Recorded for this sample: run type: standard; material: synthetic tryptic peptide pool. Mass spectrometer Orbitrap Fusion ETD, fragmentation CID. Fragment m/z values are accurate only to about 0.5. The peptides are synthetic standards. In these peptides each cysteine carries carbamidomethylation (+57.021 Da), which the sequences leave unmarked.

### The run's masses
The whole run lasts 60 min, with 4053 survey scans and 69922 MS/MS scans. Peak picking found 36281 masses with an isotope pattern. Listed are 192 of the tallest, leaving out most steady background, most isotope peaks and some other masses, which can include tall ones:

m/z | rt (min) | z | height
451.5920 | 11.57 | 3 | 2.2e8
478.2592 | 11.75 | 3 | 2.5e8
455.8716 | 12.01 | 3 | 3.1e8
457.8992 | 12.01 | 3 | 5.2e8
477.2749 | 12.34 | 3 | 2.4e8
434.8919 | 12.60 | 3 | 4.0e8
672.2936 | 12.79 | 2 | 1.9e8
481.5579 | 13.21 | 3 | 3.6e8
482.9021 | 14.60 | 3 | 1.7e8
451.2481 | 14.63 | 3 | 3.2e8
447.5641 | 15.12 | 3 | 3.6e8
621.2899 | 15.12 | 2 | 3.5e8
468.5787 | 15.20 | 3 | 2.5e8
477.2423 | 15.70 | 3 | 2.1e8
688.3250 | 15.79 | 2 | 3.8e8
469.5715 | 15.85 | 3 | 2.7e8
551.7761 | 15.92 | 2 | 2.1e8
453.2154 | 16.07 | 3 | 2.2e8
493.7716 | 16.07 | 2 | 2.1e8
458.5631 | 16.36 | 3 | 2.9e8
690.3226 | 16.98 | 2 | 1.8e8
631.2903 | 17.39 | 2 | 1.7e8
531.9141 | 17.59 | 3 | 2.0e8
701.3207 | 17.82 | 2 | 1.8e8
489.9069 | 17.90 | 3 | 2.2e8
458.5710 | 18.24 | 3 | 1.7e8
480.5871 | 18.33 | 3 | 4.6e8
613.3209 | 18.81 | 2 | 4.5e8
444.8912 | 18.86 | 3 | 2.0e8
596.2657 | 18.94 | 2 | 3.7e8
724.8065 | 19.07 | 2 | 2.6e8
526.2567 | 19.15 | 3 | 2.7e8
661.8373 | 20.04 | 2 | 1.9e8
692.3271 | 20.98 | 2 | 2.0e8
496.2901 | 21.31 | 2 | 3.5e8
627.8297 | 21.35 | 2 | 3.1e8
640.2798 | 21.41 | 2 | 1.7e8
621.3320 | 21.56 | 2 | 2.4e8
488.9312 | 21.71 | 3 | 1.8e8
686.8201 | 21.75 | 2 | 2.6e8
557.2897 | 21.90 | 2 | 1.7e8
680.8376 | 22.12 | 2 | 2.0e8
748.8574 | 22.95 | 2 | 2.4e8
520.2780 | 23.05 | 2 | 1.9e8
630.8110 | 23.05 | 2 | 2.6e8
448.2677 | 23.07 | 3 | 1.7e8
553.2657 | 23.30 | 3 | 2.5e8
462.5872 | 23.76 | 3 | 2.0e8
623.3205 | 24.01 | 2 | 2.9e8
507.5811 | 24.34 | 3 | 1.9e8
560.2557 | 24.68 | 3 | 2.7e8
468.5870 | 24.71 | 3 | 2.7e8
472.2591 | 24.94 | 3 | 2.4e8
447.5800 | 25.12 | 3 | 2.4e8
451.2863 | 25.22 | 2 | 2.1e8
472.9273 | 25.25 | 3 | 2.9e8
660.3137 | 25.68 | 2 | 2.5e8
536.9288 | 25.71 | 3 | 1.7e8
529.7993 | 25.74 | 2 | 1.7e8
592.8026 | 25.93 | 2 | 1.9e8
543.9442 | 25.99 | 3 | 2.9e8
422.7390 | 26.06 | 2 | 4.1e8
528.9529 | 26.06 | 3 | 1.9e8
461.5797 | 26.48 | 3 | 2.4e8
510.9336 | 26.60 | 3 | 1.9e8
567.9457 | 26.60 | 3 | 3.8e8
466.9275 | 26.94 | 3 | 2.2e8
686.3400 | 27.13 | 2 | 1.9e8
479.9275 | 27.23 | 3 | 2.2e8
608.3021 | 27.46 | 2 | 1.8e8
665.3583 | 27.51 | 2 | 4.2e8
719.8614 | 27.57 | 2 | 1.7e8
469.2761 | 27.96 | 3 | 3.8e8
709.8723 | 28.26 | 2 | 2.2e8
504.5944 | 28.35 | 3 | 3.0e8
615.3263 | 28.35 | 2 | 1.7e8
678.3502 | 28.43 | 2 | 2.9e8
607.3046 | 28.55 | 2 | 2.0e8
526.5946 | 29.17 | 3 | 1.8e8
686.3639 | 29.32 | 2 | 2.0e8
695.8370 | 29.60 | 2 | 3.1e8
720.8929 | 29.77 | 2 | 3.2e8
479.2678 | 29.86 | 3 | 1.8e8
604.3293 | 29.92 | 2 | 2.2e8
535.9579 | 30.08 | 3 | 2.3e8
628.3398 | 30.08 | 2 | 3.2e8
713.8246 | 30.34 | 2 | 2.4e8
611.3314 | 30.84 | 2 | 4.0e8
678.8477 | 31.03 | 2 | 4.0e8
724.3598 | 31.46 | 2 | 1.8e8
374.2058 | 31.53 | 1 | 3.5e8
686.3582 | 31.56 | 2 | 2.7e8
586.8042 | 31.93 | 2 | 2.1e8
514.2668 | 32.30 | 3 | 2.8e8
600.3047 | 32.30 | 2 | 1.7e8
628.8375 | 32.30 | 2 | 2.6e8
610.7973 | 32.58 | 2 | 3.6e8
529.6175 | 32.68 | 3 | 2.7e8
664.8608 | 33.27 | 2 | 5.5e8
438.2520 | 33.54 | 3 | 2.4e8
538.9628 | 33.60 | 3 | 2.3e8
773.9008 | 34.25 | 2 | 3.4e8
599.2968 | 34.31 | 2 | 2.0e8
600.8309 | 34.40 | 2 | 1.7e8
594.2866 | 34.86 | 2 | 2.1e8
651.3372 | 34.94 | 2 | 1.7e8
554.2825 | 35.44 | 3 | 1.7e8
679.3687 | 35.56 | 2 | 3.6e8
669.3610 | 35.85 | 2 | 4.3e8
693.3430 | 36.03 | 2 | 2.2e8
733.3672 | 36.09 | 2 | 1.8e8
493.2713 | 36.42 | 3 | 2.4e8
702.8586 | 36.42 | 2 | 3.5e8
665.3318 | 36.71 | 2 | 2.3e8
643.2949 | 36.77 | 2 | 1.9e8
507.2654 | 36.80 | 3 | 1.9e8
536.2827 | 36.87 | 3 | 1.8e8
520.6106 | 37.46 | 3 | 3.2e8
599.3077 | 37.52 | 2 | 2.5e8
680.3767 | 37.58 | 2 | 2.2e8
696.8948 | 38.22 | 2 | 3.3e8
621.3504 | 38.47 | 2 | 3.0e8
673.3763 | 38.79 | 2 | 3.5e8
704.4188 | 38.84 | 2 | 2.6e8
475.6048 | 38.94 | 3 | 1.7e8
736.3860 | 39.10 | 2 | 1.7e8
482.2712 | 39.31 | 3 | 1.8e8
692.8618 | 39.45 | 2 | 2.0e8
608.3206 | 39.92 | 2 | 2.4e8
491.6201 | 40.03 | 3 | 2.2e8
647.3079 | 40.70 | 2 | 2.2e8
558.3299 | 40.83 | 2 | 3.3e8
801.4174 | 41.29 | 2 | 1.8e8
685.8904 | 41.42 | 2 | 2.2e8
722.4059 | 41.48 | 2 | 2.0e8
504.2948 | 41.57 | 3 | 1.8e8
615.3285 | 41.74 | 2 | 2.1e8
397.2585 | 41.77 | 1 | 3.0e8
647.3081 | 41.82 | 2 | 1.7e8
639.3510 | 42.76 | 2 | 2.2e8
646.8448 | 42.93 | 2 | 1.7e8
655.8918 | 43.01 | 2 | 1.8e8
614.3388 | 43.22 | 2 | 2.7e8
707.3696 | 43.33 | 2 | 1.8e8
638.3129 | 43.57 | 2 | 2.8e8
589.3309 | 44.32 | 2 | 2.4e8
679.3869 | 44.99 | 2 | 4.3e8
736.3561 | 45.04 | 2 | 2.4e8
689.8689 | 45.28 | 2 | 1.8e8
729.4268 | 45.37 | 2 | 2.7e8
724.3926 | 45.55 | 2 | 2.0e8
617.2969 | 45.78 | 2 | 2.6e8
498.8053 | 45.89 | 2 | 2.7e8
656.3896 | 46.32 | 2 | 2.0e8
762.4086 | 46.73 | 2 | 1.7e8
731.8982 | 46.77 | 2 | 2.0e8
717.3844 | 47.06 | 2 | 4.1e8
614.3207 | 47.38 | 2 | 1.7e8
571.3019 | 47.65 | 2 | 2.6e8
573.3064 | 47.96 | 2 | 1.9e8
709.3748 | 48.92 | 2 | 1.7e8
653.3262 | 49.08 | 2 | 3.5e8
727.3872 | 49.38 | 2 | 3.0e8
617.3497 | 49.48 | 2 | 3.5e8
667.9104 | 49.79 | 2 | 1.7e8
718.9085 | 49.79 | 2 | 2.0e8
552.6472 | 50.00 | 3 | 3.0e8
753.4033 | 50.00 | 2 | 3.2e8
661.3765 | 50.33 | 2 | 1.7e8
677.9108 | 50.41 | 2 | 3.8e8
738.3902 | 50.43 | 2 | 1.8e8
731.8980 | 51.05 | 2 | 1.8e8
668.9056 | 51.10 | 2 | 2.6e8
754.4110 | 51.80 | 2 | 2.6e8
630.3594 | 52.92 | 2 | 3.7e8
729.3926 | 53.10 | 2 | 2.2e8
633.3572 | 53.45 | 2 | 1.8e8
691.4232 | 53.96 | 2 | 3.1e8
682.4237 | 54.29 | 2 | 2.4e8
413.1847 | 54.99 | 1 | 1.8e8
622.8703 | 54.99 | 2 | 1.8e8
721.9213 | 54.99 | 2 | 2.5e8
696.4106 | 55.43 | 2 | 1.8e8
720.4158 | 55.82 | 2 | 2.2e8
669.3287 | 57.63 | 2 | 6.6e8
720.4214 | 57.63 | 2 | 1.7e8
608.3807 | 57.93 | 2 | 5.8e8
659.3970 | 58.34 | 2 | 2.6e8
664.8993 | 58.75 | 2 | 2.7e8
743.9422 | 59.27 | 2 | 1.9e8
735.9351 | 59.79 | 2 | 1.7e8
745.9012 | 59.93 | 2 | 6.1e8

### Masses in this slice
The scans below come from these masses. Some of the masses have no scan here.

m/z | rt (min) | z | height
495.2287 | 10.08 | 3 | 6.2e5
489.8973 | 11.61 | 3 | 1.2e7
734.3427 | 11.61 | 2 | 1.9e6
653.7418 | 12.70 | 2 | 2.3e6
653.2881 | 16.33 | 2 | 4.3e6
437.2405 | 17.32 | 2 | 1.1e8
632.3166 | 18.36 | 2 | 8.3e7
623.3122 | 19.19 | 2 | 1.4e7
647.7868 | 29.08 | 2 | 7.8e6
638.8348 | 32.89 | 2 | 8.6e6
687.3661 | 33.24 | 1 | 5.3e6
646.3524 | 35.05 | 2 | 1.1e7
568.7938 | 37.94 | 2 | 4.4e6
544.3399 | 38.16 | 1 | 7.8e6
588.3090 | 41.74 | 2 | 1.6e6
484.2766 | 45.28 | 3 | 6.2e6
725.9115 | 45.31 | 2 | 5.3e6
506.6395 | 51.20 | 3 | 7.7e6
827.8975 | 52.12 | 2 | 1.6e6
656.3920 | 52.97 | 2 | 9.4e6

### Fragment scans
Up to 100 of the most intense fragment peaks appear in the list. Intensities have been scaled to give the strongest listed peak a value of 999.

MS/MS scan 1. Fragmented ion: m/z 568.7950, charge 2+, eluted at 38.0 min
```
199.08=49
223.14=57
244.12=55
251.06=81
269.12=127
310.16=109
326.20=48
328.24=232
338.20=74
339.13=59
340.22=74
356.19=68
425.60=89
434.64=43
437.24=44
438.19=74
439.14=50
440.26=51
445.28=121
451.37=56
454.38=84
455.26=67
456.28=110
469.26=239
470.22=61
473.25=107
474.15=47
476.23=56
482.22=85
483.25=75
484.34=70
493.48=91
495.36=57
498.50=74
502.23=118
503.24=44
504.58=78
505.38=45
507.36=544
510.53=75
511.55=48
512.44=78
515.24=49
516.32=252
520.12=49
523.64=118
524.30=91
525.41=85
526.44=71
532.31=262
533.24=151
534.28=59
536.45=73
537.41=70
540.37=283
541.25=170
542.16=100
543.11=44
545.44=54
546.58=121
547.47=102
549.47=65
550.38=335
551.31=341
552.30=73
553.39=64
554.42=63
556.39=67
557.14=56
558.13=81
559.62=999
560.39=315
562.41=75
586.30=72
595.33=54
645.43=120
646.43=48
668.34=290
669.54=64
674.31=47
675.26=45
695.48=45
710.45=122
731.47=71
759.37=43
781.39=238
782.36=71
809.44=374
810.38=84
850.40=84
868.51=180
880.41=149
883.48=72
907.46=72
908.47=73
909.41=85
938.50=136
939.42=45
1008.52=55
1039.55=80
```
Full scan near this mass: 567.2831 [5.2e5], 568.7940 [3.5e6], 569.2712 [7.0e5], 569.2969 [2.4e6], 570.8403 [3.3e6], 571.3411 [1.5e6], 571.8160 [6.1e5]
Call: GAKAPGWLSYS 0.99
Peak annotations:
y2 269.12
b4-H2O 310.16
b4 328.24
y3-H2O 338.20
y3 356.19
y4 469.26
y4 isotope 470.22
b6 482.22
b10 2+ 516.32
y10 2+ 540.37
precursor-H2O 2+ 559.62
b7 668.34
b8 781.39
b8 isotope 782.36
y7 809.44
y7 isotope 810.38
b9-H2O 850.40
b9 868.51
y8 880.41
y9 1008.52

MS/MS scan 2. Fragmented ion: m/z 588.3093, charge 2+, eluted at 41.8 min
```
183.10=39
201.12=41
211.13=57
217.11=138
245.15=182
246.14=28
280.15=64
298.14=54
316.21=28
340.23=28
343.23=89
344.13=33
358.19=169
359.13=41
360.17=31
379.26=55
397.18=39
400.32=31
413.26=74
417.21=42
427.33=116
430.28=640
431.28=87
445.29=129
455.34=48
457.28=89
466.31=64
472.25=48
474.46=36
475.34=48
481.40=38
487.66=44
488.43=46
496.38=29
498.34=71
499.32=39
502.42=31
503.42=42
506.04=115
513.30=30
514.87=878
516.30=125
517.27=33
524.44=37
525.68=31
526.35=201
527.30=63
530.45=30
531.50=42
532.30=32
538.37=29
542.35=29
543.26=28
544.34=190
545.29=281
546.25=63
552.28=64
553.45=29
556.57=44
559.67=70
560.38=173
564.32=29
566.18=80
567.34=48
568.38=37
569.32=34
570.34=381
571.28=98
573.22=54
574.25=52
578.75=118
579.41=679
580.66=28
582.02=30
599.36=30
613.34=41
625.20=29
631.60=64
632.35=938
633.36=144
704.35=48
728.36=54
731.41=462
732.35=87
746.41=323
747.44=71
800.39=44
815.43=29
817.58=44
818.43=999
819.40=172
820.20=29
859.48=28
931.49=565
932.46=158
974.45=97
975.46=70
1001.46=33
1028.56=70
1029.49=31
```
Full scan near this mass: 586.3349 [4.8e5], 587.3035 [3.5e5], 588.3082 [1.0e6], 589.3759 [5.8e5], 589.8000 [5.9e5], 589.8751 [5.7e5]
Call: FPLSVSDSPAR 0.99
Peak annotations:
a2 217.11
b2 245.15
y2 246.14
b3-H2O 340.23
y3 343.23
b3 358.19
b3 isotope 359.13
y4-NH3 413.26
b4-H2O 427.33
y4 430.28
y4 isotope 431.28
b4 445.29
y9-H2O 2+ 457.28
y10-H2O 2+ 506.04
y10 2+ 514.87
b5-H2O 526.35
b5 544.34
y5 545.29
y5 isotope 546.25
precursor-H2O 2+ 579.41
b6-H2O 613.34
y6 632.35
y6 isotope 633.36
b7-H2O 728.36
y7 731.41
y7 isotope 732.35
b7 746.41
b7 isotope 747.44
y8-H2O 800.39
b8-H2O 815.43
y8 818.43
y8 isotope 819.40
y9 931.49
y9 isotope 932.46
b10 1001.46
y10 1028.56
y10 isotope 1029.49

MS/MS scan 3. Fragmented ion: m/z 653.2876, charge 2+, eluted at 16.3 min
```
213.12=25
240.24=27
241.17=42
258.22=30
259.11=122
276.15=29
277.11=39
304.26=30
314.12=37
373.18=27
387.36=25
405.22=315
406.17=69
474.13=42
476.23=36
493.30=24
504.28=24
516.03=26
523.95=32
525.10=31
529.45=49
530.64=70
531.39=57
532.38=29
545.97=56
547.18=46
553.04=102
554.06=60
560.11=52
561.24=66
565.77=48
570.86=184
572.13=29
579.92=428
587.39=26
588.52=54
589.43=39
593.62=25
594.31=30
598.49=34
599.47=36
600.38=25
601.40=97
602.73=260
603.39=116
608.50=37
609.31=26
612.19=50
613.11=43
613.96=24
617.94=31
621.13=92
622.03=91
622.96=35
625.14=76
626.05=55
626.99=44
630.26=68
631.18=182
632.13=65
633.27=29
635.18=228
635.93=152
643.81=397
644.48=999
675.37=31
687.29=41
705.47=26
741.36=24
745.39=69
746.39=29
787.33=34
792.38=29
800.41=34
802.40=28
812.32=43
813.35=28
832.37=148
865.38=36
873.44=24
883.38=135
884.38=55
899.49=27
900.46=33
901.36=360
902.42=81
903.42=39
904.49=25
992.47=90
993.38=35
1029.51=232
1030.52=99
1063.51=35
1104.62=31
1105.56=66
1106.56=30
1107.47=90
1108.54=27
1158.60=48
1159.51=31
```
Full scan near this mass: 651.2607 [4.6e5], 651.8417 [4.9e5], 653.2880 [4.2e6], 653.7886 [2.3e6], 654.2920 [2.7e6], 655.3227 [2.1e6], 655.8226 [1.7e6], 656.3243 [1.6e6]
Call: TPDCSSGPVKEE 0.99
Peak annotations:
y2-H2O 259.11
y2 277.11
b3 314.12
y3 405.22
y3 isotope 406.17
b4 474.13
y4 504.28
b5 561.24
b11 2+ 579.92
y5 601.40
y11 2+ 602.73
b6-H2O 630.26
b6-NH3 631.18
b6-NH3 isotope 632.13
precursor-H2O 2+ 644.48
b7-H2O 687.29
y7 745.39
y7 isotope 746.39
b8 802.40
y8 832.37
a9 873.44
b9-H2O 883.38
b9-H2O isotope 884.38
b9 901.36
b9 isotope 902.42
y9 992.47
y9 isotope 993.38
b10 1029.51
b10 isotope 1030.52
y10 1107.47
y10 isotope 1108.54
b11 1158.60
b11 isotope 1159.51

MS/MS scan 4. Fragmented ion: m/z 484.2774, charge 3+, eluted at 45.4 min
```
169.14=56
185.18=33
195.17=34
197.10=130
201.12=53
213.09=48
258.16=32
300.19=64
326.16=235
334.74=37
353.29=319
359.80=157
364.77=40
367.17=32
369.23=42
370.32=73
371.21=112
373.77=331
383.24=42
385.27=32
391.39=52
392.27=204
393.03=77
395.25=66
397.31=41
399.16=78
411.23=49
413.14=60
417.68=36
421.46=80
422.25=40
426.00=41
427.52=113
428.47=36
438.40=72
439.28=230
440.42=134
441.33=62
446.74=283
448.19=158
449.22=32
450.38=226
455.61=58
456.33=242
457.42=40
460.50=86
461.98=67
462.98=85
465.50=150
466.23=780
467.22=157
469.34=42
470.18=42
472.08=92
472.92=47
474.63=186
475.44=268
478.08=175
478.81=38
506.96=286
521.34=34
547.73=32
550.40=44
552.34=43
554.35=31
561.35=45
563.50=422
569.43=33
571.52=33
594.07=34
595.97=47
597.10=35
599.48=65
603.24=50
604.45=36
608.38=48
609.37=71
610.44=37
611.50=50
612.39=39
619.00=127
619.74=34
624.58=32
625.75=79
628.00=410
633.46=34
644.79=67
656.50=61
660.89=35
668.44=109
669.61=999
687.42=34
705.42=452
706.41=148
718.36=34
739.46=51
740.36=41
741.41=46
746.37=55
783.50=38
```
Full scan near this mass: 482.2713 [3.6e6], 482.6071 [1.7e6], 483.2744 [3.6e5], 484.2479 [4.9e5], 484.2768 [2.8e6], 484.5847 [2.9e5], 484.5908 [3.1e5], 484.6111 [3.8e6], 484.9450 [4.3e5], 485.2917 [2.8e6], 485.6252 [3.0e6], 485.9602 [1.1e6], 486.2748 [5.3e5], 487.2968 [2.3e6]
Call: LSGPLISDFFAKR 0.90
Peak annotations:
b2 201.12
b3 258.16
y6 2+ or b8 2+ 392.27
y12 3+ 446.74
b5-H2O 450.38
b9 2+ 466.23
y4 521.34
y5 or b7 668.44
y12 2+ 669.61

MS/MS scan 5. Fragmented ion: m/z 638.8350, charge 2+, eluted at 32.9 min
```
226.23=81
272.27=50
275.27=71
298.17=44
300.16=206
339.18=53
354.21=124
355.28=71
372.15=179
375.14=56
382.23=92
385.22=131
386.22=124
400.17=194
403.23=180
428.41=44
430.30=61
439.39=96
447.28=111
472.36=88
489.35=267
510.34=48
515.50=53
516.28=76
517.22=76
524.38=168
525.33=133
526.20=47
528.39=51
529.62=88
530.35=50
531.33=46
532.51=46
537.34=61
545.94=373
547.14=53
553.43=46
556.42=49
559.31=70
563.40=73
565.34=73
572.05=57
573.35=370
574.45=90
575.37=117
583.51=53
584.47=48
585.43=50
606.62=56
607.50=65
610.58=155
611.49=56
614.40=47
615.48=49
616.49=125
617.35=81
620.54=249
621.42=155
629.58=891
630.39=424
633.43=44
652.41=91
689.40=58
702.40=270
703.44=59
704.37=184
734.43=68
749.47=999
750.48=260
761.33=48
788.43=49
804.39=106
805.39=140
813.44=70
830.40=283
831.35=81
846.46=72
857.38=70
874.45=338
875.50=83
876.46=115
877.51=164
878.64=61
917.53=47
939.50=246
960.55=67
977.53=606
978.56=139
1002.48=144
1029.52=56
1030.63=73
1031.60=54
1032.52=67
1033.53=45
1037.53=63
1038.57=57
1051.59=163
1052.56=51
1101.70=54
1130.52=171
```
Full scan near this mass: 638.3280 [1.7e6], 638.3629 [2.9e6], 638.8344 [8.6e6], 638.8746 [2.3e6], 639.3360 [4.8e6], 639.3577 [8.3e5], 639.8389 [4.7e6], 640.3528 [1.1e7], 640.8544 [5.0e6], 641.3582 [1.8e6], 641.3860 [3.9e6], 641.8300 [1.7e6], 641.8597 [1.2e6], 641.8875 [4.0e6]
Call: DAIFQEGIQQK 0.99
Peak annotations:
a3 272.27
y2 275.27
b3 300.16
y3-H2O 385.22
y3 403.23
b4 447.28
y8 2+ 489.35
y4 516.28
y9 2+ 545.94
y5 573.35
y5 isotope 574.45
b5 575.37
precursor-H2O 2+ 629.58
y6 702.40
y6 isotope 703.44
b6 704.37
b7 761.33
y7-NH3 813.44
y7 830.40
y7 isotope 831.35
a8 846.46
b8-NH3 857.38
b8 874.45
b8 isotope 875.50
y8-NH3 960.55
y8 977.53
y8 isotope 978.56
b9 1002.48
b10 1130.52

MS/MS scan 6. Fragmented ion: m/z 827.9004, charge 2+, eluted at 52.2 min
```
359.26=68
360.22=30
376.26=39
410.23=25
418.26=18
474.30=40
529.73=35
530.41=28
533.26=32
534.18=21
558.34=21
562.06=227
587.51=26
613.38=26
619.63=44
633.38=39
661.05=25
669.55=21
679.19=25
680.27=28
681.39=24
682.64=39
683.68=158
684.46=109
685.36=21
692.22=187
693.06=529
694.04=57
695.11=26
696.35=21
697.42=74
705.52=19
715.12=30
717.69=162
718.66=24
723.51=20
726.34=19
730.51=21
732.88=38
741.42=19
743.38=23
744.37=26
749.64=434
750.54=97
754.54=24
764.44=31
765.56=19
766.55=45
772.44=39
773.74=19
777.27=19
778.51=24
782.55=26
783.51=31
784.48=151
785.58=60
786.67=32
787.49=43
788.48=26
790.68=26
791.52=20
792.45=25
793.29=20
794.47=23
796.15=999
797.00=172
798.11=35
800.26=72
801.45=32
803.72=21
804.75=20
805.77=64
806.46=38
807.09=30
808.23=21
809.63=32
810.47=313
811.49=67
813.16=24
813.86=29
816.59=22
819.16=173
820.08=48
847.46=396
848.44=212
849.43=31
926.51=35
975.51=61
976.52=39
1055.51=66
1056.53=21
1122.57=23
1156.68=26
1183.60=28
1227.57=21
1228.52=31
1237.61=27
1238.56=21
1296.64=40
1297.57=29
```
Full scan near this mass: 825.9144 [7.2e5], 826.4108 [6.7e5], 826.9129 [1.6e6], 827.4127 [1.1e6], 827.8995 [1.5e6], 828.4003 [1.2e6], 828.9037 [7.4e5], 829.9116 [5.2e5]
Call: [+42.0106]-DLFDM[+15.9949]KPFEDALR 0.85 / none of these 0.15
Peak annotations:
y3 359.26
b3 418.26
y4 474.30
b4 533.26
y9 2+ 562.06
b5 680.27
y11 2+ 693.06
y12 2+ 749.64
precursor-H2O 2+ 819.16
y7 847.46
y7 isotope 848.44
y8 975.51
y8 isotope 976.52
y9 1122.57
y10 1237.61
y10 isotope 1238.56
b10 1296.64
b10 isotope 1297.57

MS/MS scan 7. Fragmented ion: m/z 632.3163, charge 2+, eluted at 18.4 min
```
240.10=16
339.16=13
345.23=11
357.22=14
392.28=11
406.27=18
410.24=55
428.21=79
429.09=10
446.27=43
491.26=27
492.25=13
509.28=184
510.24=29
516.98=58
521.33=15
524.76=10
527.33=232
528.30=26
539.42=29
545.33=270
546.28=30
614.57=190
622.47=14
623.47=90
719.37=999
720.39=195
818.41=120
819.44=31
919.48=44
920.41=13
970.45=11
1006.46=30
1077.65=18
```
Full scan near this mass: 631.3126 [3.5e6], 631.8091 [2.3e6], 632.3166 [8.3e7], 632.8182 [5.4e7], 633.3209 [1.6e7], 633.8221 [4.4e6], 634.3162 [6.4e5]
Call: VSASTVPTDGSSR 0.99
Peak annotations:
b4 345.23
y4 406.27
b5-H2O 428.21
b5-H2O isotope 429.09
b5 446.27
b6-H2O 527.33
b6-H2O isotope 528.30
y11 2+ 539.42
b6 545.33
b6 isotope 546.28
precursor-H2O 2+ 623.47
y7 719.37
y7 isotope 720.39
y8 818.41
y8 isotope 819.44
y9 919.48
y9 isotope 920.41
y10 1006.46

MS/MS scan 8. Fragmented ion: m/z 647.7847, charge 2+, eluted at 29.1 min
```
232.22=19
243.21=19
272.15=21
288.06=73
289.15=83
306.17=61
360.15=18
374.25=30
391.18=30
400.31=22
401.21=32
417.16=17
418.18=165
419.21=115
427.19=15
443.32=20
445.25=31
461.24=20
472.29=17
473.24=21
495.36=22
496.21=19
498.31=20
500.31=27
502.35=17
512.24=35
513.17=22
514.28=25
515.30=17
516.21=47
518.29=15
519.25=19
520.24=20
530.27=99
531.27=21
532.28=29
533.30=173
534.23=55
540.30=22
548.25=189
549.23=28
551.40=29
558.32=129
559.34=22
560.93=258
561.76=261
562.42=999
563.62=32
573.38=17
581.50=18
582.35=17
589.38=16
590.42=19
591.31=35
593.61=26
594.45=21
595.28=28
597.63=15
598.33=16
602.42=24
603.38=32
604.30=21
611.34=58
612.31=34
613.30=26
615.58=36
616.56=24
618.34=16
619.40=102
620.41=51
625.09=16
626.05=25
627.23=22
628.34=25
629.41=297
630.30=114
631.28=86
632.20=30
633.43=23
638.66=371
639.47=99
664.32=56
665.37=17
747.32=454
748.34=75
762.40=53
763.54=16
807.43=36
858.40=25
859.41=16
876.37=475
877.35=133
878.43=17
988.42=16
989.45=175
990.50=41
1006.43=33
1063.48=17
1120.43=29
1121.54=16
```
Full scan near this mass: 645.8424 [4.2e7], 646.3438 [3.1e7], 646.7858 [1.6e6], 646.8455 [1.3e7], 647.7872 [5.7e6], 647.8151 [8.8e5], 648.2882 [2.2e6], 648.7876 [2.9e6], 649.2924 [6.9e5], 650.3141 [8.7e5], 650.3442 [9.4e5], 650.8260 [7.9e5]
Call: SSMLEVDDEGGR 0.99
Peak annotations:
y3-NH3 272.15
b3-H2O 288.06
y3 289.15
b3 306.17
a4 391.18
y4 418.18
b4 419.21
y5-NH3 516.21
a5 520.24
b5-H2O 530.27
b5-H2O isotope 531.27
y5 533.30
y5 isotope 534.23
b5 548.25
b5 isotope 549.23
y10 2+ 560.93
a6 619.40
b6-H2O 629.41
b6-H2O isotope 630.30
precursor-H2O 2+ 638.66
y7 747.32
y7 isotope 748.34
b7 762.40
b7 isotope 763.54
y8-H2O 858.40
y8 876.37
y9 989.45
y9 isotope 990.50
b9 1006.43

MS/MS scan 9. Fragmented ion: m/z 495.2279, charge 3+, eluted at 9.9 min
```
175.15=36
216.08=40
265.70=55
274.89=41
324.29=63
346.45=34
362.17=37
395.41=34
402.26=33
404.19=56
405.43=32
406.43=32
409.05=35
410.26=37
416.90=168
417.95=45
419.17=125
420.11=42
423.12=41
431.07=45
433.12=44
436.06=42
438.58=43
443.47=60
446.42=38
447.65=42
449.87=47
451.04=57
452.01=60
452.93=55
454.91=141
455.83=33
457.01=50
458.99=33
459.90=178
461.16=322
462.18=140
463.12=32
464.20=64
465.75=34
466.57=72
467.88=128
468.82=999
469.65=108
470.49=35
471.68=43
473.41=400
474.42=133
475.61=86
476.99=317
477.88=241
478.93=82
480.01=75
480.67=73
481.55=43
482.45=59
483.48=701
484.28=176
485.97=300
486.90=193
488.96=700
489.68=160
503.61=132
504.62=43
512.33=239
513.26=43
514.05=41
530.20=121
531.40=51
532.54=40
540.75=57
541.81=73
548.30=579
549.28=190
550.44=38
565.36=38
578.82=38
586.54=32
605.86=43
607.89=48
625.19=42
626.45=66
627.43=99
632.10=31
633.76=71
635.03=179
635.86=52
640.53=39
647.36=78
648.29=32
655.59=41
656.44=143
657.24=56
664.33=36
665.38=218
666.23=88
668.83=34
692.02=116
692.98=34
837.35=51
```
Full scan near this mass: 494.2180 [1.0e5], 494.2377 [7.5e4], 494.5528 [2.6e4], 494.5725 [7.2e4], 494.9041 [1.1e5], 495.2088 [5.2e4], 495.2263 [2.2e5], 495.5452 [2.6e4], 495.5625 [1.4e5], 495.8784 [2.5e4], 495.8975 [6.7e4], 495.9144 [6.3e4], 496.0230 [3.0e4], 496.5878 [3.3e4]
Call: KM[+15.9949]QM[+15.9949]DGNVSGTQR 0.95
Peak annotations:
y1 175.15
b7 2+ 419.17
b8-H2O 2+ 459.90
y4 461.16
b8 2+ 468.82
b9 2+ 512.33
y5-H2O 530.20
y5-H2O isotope 531.40
y5 548.30
y5 isotope 549.28
y6 647.36
b7 837.35

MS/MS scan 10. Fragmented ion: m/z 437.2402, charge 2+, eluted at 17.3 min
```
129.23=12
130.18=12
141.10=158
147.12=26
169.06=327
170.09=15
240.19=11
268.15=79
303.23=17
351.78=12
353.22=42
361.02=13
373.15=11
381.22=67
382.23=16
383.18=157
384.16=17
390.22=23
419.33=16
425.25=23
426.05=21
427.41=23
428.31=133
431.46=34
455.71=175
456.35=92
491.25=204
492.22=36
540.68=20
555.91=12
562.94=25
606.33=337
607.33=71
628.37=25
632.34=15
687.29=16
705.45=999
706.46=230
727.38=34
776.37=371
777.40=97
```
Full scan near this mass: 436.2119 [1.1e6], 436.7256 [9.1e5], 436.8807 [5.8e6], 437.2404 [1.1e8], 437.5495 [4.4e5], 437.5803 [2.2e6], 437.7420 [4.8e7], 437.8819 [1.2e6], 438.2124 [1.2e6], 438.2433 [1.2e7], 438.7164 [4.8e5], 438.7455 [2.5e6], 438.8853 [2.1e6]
Call: PAVDTSGVK 0.99
Peak annotations:
a2 141.10
y1 147.12
b2 169.06
a3 240.19
b3 268.15
y3 303.23
y7 2+ 353.22
b4 383.18
b4 isotope 384.16
y4 390.22
precursor-H2O 2+ 428.31
y5 491.25
y5 isotope 492.22
y6 606.33
y6 isotope 607.33
b7 628.37
y7 705.45
y7 isotope 706.46
b8 727.38
y8 776.37
y8 isotope 777.40

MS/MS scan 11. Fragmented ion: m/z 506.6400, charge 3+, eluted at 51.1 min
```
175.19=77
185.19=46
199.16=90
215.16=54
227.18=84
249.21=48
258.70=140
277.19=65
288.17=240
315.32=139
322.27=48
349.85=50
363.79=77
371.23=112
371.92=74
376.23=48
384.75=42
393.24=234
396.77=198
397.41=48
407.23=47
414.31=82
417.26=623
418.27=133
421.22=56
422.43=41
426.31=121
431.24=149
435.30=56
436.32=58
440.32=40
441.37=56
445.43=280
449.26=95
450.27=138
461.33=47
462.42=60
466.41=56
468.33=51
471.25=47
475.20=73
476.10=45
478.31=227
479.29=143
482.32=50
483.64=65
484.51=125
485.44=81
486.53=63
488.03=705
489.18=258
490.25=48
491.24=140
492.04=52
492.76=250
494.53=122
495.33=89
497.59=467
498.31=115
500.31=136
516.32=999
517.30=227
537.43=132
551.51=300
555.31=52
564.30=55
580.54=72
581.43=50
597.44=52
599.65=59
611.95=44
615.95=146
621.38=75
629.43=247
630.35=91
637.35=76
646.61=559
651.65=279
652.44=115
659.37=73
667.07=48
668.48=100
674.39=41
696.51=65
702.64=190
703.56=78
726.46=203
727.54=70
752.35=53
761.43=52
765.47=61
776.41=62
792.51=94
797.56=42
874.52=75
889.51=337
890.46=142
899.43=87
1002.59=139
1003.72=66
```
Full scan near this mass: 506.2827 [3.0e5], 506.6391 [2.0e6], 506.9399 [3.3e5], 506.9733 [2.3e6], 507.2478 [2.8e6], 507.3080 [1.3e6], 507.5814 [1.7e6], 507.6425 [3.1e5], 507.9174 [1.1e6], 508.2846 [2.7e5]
Call: EDLRLM[+15.9949]LIELKK via the M+1 peak 0.45 / IIFQQLKRSQTR 0.10 / none of these 0.45
Peak annotations, taking the likeliest candidate:
y3-NH3 371.23
y9 2+ 580.54

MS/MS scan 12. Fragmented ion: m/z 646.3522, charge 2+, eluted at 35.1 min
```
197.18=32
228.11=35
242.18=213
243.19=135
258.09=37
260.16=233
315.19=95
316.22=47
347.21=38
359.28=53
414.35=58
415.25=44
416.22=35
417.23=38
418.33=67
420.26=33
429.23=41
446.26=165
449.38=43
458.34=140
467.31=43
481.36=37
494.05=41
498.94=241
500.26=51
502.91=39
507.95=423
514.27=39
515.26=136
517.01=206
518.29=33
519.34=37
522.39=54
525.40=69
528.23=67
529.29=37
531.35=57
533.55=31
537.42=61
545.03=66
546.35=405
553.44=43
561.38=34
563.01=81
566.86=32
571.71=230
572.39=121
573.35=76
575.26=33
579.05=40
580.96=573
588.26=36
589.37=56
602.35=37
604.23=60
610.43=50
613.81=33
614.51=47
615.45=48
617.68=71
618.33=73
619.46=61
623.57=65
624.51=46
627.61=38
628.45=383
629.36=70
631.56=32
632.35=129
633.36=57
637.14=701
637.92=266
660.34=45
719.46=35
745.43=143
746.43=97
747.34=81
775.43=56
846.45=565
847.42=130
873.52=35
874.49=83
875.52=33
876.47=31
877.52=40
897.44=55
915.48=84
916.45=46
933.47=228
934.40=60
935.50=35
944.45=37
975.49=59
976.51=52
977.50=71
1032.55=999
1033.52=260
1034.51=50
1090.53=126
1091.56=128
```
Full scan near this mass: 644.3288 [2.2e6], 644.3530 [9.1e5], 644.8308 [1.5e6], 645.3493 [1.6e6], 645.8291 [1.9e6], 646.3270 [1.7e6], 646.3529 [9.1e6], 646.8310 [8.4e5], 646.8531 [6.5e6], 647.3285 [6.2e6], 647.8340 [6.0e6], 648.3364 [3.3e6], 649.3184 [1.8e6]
Call: TRVTDSSVSVQL 0.99
Peak annotations:
y2-H2O 242.18
b2 258.09
y2 260.16
y3 359.28
y4-NH3 429.23
y4 446.26
b4 458.34
b10-H2O 2+ 507.95
b10 2+ 517.01
b5 573.35
b11 2+ 580.96
y6 632.35
y6 isotope 633.36
precursor-H2O 2+ 637.14
b6 660.34
b8 846.45
b8 isotope 847.42
b9-H2O 915.48
b9 933.47
b9 isotope 934.40
b10 1032.55
b10 isotope 1033.52

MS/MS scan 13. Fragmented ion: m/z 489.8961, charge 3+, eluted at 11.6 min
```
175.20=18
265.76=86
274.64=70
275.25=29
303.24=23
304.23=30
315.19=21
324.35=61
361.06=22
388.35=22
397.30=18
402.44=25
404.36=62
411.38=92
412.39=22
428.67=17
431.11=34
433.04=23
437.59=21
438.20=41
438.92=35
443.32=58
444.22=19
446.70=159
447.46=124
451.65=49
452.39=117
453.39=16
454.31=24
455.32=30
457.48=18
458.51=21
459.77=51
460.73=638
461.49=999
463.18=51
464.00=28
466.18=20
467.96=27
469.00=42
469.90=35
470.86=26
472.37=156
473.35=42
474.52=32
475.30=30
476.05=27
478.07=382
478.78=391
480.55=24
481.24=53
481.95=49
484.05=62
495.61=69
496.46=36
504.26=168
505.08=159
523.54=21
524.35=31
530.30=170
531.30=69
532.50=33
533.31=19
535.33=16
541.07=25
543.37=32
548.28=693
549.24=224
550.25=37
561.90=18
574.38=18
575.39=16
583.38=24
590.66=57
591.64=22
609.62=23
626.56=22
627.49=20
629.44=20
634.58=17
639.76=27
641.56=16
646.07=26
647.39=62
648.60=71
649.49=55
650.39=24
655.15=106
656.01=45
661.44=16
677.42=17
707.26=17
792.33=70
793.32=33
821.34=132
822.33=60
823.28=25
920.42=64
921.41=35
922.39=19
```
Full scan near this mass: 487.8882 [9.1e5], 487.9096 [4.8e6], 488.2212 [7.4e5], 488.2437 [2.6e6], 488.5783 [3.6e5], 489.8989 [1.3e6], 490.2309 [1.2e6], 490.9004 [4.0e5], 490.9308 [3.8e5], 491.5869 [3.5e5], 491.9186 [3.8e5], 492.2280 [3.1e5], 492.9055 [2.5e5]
Relative to scan 9, the neutral mass is about 16.00 Da lighter. Recurring here: scan 9's y5. Shifted by that mass, divided by the ion's charge: scan 9's b7 to 821.34, b7 2+ to 411.38, b8 2+ to 460.73, b9 2+ to 504.26.
Call: KMQM[+15.9949]DGNVSGTQR 0.90 / KM[+15.9949]QMDGNVSGTQR 0.05
Peak annotations, taking the likeliest candidate:
y2 303.24
b7 2+ 411.38
b8 2+ 460.73
b9 2+ 504.26
y5-H2O 530.30
y5 548.28
y5 isotope 549.24
b6 707.26
b7 821.34
b7 isotope 822.33
b8 920.42
b8 isotope 921.41

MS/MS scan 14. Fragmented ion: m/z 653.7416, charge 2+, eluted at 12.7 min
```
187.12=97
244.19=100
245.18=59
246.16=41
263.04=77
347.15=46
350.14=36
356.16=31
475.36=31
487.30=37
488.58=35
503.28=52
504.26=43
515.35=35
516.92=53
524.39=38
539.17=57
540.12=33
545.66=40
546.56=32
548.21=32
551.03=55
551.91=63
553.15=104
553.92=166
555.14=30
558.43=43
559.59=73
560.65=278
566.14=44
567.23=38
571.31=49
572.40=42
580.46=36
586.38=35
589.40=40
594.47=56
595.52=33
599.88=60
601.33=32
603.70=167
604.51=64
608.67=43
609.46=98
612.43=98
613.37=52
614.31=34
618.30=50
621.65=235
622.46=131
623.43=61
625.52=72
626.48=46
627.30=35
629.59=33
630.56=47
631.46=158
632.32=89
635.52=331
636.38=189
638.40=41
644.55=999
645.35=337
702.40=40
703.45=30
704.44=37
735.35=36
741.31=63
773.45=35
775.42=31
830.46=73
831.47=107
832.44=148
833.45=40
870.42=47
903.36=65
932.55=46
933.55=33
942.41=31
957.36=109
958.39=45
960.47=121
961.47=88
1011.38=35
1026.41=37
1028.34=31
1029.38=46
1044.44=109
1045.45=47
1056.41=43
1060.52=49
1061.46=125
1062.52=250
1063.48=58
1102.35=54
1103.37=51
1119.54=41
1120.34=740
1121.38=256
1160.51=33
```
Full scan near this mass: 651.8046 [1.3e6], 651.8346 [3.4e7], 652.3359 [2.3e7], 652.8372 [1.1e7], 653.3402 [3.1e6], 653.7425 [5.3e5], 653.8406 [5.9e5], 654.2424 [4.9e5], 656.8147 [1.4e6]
Call: M[+15.9949]DSSEEHAGCPA 0.99
Peak annotations:
y2 187.12
b2 263.04
y3 347.15
b3 350.14
y5 475.36
b5-H2O 548.21
b10 2+ 560.65
b5 566.14
b11 2+ 609.46
y6 612.43
y6 isotope 613.37
precursor-H2O 2+ 644.55
y7 741.31
b7 832.44
b7 isotope 833.45
y8 870.42
b8 903.36
b9-H2O 942.41
y9 957.36
y9 isotope 958.39
b9 960.47
b9 isotope 961.47
y10-H2O 1026.41
y10 1044.44
y10 isotope 1045.45
b10-H2O 1102.35
b10 1120.34
b10 isotope 1121.38

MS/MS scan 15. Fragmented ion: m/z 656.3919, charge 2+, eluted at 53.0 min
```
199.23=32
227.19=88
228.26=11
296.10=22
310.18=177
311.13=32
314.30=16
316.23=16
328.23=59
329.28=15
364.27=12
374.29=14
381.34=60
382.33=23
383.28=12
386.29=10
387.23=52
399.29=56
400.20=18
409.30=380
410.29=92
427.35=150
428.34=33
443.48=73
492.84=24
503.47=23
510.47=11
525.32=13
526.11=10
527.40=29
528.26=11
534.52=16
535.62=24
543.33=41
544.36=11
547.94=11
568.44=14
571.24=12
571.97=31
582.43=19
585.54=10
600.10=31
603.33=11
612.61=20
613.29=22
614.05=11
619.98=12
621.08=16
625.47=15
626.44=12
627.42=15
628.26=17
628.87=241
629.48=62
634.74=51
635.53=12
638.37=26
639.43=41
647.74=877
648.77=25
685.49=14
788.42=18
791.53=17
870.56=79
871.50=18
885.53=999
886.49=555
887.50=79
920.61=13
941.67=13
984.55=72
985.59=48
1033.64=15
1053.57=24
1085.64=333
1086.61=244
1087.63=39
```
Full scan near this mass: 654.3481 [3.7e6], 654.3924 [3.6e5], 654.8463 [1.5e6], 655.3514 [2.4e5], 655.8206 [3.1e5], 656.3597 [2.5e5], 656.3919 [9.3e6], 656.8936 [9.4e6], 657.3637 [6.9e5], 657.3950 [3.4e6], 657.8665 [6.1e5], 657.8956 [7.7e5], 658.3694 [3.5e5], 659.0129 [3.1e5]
Call: ILTVPWVELGGK 0.99
Peak annotations:
a2 199.23
b2 227.19
b3-H2O 310.18
b3 328.23
a4 399.29
b4-H2O 409.30
b4-H2O isotope 410.29
b4 427.35
b4 isotope 428.34
y8 2+ 443.48
y9 2+ 492.84
y10 2+ 543.33
y11 2+ 600.10
precursor-H2O 2+ 647.74
y8 885.53
y8 isotope 886.49
y9 984.55
y9 isotope 985.59
y10 1085.64
y10 isotope 1086.61

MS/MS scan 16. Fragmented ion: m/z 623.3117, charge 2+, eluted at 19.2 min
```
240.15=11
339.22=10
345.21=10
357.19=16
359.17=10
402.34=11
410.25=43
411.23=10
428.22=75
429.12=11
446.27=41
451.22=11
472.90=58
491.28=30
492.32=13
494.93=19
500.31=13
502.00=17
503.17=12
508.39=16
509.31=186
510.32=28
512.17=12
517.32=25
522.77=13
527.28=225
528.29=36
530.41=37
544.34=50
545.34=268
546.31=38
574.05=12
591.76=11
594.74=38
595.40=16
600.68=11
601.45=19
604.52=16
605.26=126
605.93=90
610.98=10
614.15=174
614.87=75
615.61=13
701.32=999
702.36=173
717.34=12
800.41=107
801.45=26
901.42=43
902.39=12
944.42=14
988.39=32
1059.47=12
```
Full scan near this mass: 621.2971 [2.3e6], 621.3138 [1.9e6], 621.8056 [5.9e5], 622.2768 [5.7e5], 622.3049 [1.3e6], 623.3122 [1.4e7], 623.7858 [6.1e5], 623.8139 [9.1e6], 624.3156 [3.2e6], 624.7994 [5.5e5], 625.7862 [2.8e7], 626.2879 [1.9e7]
Call: VSASTVPTD[-18.0106]GSSR 0.35 / VSASTVPTDGSS[-18.0106]R 0.25 / VSASTVPTDGS[-18.0106]SR 0.20 / VSASTVPT[-18.0106]DGSSR 0.05
Peak annotations, taking the likeliest candidate:
b5-H2O 428.22
b5-H2O isotope 429.12
b5 446.27
a6 517.32
b6-H2O 527.28
y11 2+ 530.41
b6 545.34
b6 isotope 546.31
precursor-H2O 2+ 614.15
y7 701.32
y7 isotope 702.36
y8 800.41
y8 isotope 801.45
y9 901.42
y9 isotope 902.39
y10 988.39

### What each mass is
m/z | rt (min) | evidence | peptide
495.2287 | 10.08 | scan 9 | KM[+15.9949]QM[+15.9949]DGNVSGTQR
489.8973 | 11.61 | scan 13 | KMQM[+15.9949]DGNVSGTQR (site uncertain)
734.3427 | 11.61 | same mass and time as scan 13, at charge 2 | KMQM[+15.9949]DGNVSGTQR (site uncertain)
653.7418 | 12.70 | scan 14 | M[+15.9949]DSSEEHAGCPA
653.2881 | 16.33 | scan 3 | TPDCSSGPVKEE
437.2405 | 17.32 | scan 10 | PAVDTSGVK
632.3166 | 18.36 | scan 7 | VSASTVPTDGSSR
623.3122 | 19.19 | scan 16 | VSASTVPTD[-18.0106]GSSR (site uncertain)
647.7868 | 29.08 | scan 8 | SSMLEVDDEGGR
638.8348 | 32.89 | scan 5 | DAIFQEGIQQK
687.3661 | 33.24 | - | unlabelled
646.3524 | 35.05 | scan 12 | TRVTDSSVSVQL
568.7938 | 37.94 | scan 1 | GAKAPGWLSYS
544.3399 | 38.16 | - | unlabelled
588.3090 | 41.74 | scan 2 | FPLSVSDSPAR
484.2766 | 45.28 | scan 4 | LSGPLISDFFAKR
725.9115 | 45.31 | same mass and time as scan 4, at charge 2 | LSGPLISDFFAKR
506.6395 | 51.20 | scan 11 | EDLRLM[+15.9949]LIELKK via the M+1 peak (only a guess)
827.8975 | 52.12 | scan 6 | [+42.0106]-DLFDM[+15.9949]KPFEDALR
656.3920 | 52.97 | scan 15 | ILTVPWVELGGK